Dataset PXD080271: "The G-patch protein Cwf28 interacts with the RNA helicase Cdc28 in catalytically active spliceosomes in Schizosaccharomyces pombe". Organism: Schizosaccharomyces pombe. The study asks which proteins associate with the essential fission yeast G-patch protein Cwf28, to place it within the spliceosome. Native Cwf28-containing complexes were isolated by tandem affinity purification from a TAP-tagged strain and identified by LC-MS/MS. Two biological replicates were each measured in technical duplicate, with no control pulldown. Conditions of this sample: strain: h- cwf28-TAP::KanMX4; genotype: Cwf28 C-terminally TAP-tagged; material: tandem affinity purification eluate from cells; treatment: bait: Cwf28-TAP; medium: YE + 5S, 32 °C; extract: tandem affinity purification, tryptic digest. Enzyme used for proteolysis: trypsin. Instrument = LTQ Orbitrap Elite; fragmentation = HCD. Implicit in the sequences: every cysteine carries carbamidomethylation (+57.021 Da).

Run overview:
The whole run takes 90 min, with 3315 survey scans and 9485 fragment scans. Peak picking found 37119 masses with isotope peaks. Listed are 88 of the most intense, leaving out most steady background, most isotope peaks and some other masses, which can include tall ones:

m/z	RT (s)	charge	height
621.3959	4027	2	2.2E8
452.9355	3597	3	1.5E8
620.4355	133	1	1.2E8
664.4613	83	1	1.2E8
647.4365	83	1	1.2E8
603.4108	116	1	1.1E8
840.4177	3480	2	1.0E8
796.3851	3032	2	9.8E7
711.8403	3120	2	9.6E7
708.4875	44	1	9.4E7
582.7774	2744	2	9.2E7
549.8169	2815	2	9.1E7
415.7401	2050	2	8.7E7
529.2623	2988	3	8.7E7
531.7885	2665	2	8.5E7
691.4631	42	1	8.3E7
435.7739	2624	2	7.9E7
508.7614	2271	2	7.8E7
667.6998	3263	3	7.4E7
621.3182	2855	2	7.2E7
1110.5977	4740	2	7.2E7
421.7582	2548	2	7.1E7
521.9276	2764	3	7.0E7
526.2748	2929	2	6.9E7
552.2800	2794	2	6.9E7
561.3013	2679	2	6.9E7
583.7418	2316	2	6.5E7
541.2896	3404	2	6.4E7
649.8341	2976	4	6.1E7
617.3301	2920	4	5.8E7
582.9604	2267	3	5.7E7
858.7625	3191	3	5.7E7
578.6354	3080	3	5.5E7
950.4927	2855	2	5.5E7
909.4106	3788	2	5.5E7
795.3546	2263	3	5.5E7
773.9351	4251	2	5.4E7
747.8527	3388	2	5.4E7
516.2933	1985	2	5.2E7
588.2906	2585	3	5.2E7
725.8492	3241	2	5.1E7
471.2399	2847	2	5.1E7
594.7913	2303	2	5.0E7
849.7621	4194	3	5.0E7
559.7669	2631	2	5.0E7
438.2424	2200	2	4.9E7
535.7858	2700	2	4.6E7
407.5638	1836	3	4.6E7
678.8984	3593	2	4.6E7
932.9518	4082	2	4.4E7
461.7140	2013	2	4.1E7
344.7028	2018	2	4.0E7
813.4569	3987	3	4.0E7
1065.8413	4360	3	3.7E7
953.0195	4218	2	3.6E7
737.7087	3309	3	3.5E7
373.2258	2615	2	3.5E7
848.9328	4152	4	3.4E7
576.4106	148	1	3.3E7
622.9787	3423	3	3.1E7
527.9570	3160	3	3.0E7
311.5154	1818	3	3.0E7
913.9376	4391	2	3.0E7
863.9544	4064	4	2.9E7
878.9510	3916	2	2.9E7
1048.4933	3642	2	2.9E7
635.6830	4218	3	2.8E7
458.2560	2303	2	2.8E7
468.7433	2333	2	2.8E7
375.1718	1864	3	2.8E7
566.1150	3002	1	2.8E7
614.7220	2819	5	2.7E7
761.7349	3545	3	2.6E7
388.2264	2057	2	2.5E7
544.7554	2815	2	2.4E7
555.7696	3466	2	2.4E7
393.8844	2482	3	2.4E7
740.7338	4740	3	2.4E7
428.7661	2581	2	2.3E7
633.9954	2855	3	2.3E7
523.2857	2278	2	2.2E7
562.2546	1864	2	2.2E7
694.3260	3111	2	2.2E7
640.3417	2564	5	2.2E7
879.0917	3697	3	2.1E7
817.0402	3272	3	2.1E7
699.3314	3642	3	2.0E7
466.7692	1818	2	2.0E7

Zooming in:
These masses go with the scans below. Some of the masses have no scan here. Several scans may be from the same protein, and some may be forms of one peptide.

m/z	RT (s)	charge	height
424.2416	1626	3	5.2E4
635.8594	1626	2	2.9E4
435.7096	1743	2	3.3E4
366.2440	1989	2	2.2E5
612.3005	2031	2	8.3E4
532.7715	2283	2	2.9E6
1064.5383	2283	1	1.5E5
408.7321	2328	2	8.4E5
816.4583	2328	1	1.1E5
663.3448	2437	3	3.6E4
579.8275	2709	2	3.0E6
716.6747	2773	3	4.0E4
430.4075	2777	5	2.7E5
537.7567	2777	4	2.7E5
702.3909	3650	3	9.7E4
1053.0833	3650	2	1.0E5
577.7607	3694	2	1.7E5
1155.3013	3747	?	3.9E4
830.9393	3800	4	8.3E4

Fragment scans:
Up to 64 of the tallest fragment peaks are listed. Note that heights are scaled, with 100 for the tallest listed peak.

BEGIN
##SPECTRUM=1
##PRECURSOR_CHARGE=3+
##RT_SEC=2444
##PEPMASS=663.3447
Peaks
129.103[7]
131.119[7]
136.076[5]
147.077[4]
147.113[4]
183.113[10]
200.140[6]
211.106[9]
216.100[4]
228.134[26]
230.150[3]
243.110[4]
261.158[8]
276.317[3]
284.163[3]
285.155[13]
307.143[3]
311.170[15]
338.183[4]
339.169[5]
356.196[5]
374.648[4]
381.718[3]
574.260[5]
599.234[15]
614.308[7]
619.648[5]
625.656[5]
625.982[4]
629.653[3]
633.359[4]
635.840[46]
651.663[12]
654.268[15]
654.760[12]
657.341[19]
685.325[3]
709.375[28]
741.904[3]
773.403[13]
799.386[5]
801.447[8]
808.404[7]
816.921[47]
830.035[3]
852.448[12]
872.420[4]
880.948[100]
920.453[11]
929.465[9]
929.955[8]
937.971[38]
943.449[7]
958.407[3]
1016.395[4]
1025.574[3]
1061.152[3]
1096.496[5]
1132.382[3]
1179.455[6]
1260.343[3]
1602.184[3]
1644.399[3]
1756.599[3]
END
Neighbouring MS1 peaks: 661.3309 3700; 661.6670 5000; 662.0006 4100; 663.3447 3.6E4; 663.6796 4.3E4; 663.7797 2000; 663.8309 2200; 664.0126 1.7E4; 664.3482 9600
Fragment assignments: 880.948 -> y(17)(2+), 816.921 -> y(15)(2+), 635.840 -> y(12)(2+), 937.971 -> y(18)(2+), 709.375 -> y(13)(2+), 228.134 -> b(2), 657.341 -> precursor-18(3+), 773.403 -> y(14)(2+), 285.155 -> b(3), 852.448 -> y(16)(2+), 211.106 -> b(2)-17, 929.465 -> y(18)-17(2+), 261.158 -> y(2), 801.447 -> y(8), 129.103 -> y(1)-18, 808.404 -> y(15)-17(2+), 200.140 -> a(2), 356.196 -> b(4), 339.169 -> b(4)-17, 799.386 -> b(16)-17(2+), 216.100 -> int SQ, 633.359 -> y(6), 147.113 -> y(1), 243.110 -> int NGA, 338.183 -> b(4)-18
Proposed peptides:
1. LNGASQFPSREPASTAINK [0.99]
Source protein: Deadenylation-dependent mRNA-decapping factor pdc2 (pdc2, O42958)

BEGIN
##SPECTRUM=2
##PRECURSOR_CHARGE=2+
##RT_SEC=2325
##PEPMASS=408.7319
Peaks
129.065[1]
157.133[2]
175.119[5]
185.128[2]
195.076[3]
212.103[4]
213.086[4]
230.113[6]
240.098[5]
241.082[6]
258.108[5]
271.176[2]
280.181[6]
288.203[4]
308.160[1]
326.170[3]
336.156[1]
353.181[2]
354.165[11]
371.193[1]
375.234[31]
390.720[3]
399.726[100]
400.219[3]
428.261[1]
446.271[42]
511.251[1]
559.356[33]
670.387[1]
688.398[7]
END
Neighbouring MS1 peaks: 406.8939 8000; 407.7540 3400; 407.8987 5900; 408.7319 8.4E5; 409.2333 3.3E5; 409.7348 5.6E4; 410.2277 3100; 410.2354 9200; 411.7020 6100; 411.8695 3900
Fragment assignments: 399.726 -> precursor-18(2+), 446.271 -> y(4), 559.356 -> y(5), 375.234 -> y(3), 354.165 -> b(3)-17, 688.398 -> y(6), 280.181 -> y(5)(2+), 230.113 -> a(2), 241.082 -> b(2)-17, 240.098 -> b(2)-18, 258.108 -> b(2), 175.119 -> y(1), 288.203 -> y(2), 400.219 -> precursor-17(2+), 353.181 -> b(3)-18, 185.128 -> int LA, 157.133 -> int LA-28, 271.176 -> y(2)-17, 428.261 -> y(4)-18, 670.387 -> y(6)-18, 371.193 -> b(3), 511.251 -> b(5)-18
Proposed peptides:
1. QELASLR [0.99]
Source protein: Large ribosomal subunit protein uL29 (rpl35, O74904)

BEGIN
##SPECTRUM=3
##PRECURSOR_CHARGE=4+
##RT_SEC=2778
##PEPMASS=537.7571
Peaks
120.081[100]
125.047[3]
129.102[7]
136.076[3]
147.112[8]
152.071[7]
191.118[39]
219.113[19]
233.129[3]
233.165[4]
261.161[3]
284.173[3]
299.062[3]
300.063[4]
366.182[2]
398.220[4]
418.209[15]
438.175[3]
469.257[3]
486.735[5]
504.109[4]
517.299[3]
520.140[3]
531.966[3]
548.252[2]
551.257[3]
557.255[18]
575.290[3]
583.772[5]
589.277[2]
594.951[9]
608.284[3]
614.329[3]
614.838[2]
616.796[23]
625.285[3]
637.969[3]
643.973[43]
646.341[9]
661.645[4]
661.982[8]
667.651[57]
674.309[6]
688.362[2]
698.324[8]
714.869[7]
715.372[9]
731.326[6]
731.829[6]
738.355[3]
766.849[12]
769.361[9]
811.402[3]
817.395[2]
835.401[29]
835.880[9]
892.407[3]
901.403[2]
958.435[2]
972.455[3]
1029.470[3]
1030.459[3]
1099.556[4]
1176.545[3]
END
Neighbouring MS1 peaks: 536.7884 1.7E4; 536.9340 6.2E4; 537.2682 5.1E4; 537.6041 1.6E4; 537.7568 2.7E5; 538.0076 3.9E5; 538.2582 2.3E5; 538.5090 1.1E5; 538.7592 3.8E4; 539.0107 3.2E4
Fragment assignments: 120.081 -> Imm-F, 667.651 -> y(16)(3+), 643.973 -> y(15)(3+), 191.118 -> a(2), 835.401 -> y(6), 616.796 -> y(9)(2+), 219.113 -> b(2), 557.255 -> y(13)(3+), 418.209 -> y(6)(2+), 766.849 -> y(12)(2+), 594.951 -> y(14)(3+), 147.112 -> y(1), 129.102 -> y(1)-18, 731.829 -> y(11)(2+) iso1, 731.326 -> y(11)(2+), 674.309 -> y(10)(2+), 486.735 -> y(7)(2+), 233.165 -> int FL-28, 398.220 -> int FLH, 575.290 -> y(4), 284.173 -> y(2), 469.257 -> int AFLH, 738.355 -> y(5), 261.161 -> int FL, 608.284 -> y(9)-17(2+), 136.076 -> Imm-Y, 1176.545 -> b(10), 438.175 -> int HAND, 366.182 -> b(3)
Proposed peptides:
1. FAFLHANDPYHPYYQHK [0.99]
Source protein: Pre-mRNA-splicing factor sap114 (sap114, O13900)

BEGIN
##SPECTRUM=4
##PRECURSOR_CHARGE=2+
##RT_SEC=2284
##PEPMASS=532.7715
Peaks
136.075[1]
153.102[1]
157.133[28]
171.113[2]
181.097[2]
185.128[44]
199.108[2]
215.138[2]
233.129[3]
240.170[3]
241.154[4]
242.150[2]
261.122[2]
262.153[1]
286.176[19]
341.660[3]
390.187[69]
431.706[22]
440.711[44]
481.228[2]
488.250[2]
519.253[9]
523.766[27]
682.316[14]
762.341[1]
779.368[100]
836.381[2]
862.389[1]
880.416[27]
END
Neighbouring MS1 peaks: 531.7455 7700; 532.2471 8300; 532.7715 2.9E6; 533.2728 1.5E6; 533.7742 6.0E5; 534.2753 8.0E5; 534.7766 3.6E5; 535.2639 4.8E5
Fragment assignments: 779.368 -> y(6), 390.187 -> y(6)(2+), 185.128 -> b(2), 440.711 -> y(7)(2+), 157.133 -> a(2), 523.766 -> precursor-18(2+), 880.416 -> y(7), 431.706 -> y(7)-18(2+), 286.176 -> b(3), 682.316 -> y(5), 519.253 -> y(4), 233.129 -> int PY-28, 341.660 -> y(5)(2+), 261.122 -> int PY, 488.250 -> y(8)-18(2+), 215.138 -> int LT, 199.108 -> int TP, 171.113 -> int TP-28, 181.097 -> int TP-18, 762.341 -> y(6)-17, 262.153 -> y(2), 136.075 -> Imm-Y
Proposed peptides:
1. ALTPYEQSR [0.99]
Source protein: Large ribosomal subunit protein uL29 (rpl35, O74904)

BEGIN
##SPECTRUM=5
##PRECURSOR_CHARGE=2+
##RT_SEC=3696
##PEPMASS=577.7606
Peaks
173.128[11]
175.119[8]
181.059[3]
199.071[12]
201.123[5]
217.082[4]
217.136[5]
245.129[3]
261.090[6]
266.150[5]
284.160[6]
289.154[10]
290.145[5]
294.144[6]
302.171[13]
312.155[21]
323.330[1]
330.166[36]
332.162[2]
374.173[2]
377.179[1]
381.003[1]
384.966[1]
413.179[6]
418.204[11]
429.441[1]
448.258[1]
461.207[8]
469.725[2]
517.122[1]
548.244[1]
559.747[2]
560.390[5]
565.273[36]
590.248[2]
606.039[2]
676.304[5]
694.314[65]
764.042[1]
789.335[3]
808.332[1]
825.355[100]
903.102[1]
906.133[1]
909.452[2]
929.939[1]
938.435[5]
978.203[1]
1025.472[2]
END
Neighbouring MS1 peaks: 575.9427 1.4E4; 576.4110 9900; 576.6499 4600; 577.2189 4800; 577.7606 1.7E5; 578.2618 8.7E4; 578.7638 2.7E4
Fragment assignments: 825.355 -> y(6), 694.314 -> y(5), 565.273 -> y(4), 330.166 -> b(3), 312.155 -> b(3)-18, 302.171 -> a(3), 199.071 -> b(2)-18, 173.128 -> int SL-28, 418.204 -> y(3), 461.207 -> b(4), 175.119 -> y(1), 413.179 -> y(6)(2+), 261.090 -> int ME, 938.435 -> y(7), 290.145 -> y(2), 201.123 -> int SL, 676.304 -> y(5)-18, 217.136 -> int LM-28, 217.082 -> b(2), 245.129 -> int LM, 590.248 -> b(5), 1025.472 -> y(8), 332.162 -> int SLM, 469.725 -> y(7)(2+), 374.173 -> int LME, 808.332 -> y(6)-17, 548.244 -> y(4)-17
Proposed peptides:
1. [Acetyl]-SSLMEFQDR [0.99]
Source protein: Pre-mRNA-splicing factor sap114 (sap114, O13900)

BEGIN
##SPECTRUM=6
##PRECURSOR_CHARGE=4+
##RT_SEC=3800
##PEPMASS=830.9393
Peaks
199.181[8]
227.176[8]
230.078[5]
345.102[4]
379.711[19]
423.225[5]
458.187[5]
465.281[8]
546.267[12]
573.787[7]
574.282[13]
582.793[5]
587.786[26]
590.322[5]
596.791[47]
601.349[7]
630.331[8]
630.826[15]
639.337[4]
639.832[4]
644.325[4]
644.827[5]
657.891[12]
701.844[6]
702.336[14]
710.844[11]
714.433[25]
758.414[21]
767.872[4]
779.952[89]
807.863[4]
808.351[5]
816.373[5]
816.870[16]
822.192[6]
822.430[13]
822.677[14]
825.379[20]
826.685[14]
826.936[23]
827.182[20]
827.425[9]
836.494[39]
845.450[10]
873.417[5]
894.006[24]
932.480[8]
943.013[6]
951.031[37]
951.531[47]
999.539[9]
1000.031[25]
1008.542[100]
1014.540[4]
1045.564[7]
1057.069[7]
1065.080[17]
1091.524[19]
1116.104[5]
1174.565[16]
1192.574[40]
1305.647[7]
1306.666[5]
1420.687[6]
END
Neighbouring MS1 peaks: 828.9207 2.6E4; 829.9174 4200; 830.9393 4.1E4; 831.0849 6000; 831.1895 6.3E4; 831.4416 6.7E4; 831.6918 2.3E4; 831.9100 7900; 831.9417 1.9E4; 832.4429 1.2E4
Fragment assignments: none made
Proposed peptides: not identified

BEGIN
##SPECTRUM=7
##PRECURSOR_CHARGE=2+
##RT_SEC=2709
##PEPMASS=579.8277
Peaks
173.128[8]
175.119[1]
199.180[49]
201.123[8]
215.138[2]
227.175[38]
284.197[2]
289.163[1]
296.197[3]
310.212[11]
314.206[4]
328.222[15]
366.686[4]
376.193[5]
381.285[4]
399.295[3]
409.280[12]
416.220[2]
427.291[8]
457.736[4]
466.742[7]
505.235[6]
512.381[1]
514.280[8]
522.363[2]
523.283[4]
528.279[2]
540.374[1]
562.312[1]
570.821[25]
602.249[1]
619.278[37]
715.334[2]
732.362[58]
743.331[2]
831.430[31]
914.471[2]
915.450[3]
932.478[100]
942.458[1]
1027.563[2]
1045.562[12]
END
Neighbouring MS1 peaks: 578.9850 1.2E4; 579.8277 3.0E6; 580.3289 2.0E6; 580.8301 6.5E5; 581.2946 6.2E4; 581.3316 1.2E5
Fragment assignments: 932.478 -> y(8), 732.362 -> y(6), 199.180 -> a(2), 227.175 -> b(2), 619.278 -> y(5), 831.430 -> y(7), 570.821 -> precursor-18(2+), 328.222 -> b(3), 409.280 -> b(4)-18, 1045.562 -> y(9), 310.212 -> b(3)-18, 427.291 -> b(4), 514.280 -> y(9)-18(2+), 201.123 -> int TV, 173.128 -> int TV-28, 466.742 -> y(8)(2+), 505.235 -> y(4), 376.193 -> y(3), 366.686 -> y(6)(2+), 523.283 -> y(9)(2+), 314.206 -> int LTV, 457.736 -> y(8)-18(2+), 296.197 -> int LTV-18, 399.295 -> a(4), 915.450 -> y(8)-17, 416.220 -> y(7)(2+), 215.138 -> int LT, 914.471 -> y(8)-18, 522.363 -> b(5)-18, 715.334 -> y(6)-17, 540.374 -> b(5), 512.381 -> a(5), 175.119 -> y(1), 602.249 -> y(5)-17, 289.163 -> y(2)
Proposed peptides:
1. ILTVINESNR [0.99]
Source protein: Large ribosomal subunit protein uL29 (rpl35, O74904)

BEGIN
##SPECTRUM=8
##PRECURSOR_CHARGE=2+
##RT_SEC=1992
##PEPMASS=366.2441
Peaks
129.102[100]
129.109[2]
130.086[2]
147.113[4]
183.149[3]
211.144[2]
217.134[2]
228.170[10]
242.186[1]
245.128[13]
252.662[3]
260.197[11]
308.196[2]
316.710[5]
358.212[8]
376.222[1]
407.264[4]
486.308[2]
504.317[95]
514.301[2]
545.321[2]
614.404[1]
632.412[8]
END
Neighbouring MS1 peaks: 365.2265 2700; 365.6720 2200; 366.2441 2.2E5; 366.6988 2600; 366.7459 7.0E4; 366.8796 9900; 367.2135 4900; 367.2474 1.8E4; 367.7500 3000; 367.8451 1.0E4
Fragment assignments: none made
Proposed peptides: no confident match

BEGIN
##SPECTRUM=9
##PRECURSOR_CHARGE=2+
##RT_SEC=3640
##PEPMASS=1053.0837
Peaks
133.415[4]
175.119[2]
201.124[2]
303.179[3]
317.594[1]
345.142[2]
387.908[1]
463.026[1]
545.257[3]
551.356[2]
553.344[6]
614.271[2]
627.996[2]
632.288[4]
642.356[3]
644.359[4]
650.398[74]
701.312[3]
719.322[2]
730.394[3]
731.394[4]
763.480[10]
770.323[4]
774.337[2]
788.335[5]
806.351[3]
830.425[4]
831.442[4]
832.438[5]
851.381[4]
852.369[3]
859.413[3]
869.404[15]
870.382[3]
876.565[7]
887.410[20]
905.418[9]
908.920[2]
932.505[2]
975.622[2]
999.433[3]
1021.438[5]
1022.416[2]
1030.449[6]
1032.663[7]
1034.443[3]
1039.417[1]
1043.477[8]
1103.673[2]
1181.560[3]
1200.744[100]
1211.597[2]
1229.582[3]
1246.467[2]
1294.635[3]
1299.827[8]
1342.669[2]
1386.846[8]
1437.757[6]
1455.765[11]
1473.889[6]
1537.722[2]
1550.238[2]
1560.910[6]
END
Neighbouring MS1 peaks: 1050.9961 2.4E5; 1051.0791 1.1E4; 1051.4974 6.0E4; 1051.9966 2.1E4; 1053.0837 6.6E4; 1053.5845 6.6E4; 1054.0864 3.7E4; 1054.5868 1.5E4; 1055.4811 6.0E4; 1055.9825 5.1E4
Fragment assignments: 1200.744 -> y(12), 650.398 -> y(6), 887.410 -> b(9)-18, 1455.765 -> b(15), 763.480 -> y(7), 905.418 -> b(9), 1386.846 -> y(14), 1299.827 -> y(13), 876.565 -> y(8), 1032.663 -> y(10), 1437.757 -> b(15)-18, 553.344 -> y(5), 1560.910 -> y(16), 1473.889 -> y(15), 788.335 -> b(8)-18, 632.288 -> b(6), 545.257 -> b(5), 701.312 -> b(7)-18, 806.351 -> b(8), 1342.669 -> b(14), 345.142 -> int TDQ, 719.322 -> b(7), 975.622 -> y(9), 201.124 -> b(2), 175.119 -> y(1), 551.356 -> int PAGVIL, 614.271 -> b(6)-18, 1211.597 -> b(13)-18
Proposed peptides:
1. SITDQSSSVPAGVILPPPAIR [0.99]
Source protein: Pre-mRNA-splicing factor sap114 (sap114, O13900)

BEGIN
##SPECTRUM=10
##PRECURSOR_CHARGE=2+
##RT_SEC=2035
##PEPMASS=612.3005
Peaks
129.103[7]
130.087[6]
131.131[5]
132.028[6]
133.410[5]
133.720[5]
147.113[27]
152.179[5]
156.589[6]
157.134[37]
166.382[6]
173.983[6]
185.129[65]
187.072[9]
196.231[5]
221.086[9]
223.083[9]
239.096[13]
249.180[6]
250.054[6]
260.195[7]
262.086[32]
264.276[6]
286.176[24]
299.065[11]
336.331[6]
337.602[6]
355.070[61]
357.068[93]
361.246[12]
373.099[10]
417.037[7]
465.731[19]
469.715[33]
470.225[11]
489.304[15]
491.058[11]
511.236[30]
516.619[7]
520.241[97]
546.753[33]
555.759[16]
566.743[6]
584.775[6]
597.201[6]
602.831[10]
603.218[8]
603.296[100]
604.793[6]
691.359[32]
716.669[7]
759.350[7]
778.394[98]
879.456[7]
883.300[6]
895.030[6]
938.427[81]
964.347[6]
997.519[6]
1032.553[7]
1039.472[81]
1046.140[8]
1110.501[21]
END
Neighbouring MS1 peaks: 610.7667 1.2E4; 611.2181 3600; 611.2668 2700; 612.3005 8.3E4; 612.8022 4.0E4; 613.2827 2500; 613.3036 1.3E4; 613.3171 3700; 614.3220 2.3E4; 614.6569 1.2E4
Fragment assignments: 603.296 -> precursor-18(2+), 778.394 -> y(7), 520.241 -> y(9)(2+), 1039.472 -> y(9), 938.427 -> y(8), 185.129 -> b(2), 157.134 -> a(2), 546.753 -> y(10)-18(2+), 469.715 -> y(8)(2+), 691.359 -> y(6), 262.086 -> int TC, 511.236 -> y(9)-18(2+), 147.113 -> y(1), 286.176 -> b(3), 1110.501 -> y(10), 555.759 -> y(10)(2+), 489.304 -> y(4), 361.246 -> y(3), 129.103 -> y(1)-18, 260.195 -> y(2), 130.087 -> y(1)-17
Proposed peptides:
1. LATCSSDQTIK [0.99]
Source protein: Protein transport protein sec13 (sec13, O94319)

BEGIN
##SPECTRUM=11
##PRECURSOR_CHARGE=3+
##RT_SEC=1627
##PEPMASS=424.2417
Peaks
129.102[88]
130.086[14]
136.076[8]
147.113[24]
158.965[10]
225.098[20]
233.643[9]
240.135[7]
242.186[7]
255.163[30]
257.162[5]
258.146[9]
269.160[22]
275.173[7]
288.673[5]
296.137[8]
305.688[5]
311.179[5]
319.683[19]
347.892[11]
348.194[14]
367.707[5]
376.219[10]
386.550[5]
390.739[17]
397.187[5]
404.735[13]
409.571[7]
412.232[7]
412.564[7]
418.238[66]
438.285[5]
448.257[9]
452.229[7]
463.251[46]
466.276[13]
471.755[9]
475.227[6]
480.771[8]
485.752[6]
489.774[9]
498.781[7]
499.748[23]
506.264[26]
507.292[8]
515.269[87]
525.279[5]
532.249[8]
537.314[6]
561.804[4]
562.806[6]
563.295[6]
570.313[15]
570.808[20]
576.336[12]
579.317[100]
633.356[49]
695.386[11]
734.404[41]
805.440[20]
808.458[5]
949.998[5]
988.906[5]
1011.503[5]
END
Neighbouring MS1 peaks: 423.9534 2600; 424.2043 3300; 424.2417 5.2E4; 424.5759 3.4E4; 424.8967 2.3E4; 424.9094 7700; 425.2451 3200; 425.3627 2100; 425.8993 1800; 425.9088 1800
Fragment assignments: 579.317 -> y(11)(2+), 129.102 -> y(1)-18, 515.269 -> y(10)(2+), 418.238 -> precursor-18(3+), 633.356 -> y(6), 463.251 -> y(4), 734.404 -> y(7), 506.264 -> y(10)-18(2+), 147.113 -> y(1), 269.160 -> b(5)(2+), 225.098 -> int SH, 805.440 -> y(8), 570.808 -> y(11)-17(2+), 319.683 -> b(6)(2+), 570.313 -> y(11)-18(2+), 348.194 -> b(7)(2+), 130.086 -> y(1)-17, 466.276 -> b(4), 404.735 -> b(8)(2+), 576.336 -> y(5), 695.386 -> b(7), 376.219 -> y(3), 489.774 -> b(10)-18(2+), 448.257 -> b(9)(2+), 233.643 -> b(4)(2+), 471.755 -> y(9)(2+), 258.146 -> y(2)-17, 296.137 -> int SHA, 498.781 -> b(10)(2+), 275.173 -> y(2), 242.186 -> b(2), 537.314 -> b(5), 562.806 -> b(11)(2+), 438.285 -> a(4), 257.162 -> y(2)-18, 386.550 -> y(11)(3+), 808.458 -> b(8), 367.707 -> y(7)(2+), 288.673 -> y(5)(2+)
Proposed peptides:
1. LKSHATGLSTQK [0.99]
Source protein: Pre-mRNA-splicing factor sap114 (sap114, O13900)

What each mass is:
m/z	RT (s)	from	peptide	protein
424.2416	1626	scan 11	LKSHATGLSTQK	sap114
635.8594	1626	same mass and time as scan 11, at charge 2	LKSHATGLSTQK	sap114
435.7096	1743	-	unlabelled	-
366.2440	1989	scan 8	unlabelled	-
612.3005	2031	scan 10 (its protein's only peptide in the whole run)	LATCSSDQTIK	sec13 (rests on one peptide)
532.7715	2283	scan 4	ALTPYEQSR	rpl35
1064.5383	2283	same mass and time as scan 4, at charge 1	ALTPYEQSR	rpl35
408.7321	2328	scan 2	QELASLR	rpl35
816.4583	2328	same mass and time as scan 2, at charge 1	QELASLR	rpl35
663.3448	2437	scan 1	LNGASQFPSREPASTAINK	pdc2
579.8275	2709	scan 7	ILTVINESNR	rpl35
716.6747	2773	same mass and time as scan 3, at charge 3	FAFLHANDPYHPYYQHK	sap114
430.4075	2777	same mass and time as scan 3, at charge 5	FAFLHANDPYHPYYQHK	sap114
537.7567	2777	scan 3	FAFLHANDPYHPYYQHK	sap114
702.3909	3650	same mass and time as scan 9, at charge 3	SITDQSSSVPAGVILPPPAIR	sap114
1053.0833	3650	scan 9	SITDQSSSVPAGVILPPPAIR	sap114
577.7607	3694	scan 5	[Acetyl]-SSLMEFQDR	sap114
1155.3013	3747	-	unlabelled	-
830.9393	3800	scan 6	unlabelled	-

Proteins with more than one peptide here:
- Scans 2, 4 and 7: 3 peptides of Large ribosomal subunit protein uL29 (rpl35, O74904). These scans cover residues 25-31, 56-65 and 93-101 of its 122 residues.
- Scans 3, 5, 9 and 11: 4 peptides of Pre-mRNA-splicing factor sap114 (sap114, O13900). These scans cover residues 2-10, 22-42, 73-89 and 98-109 of its 481 residues.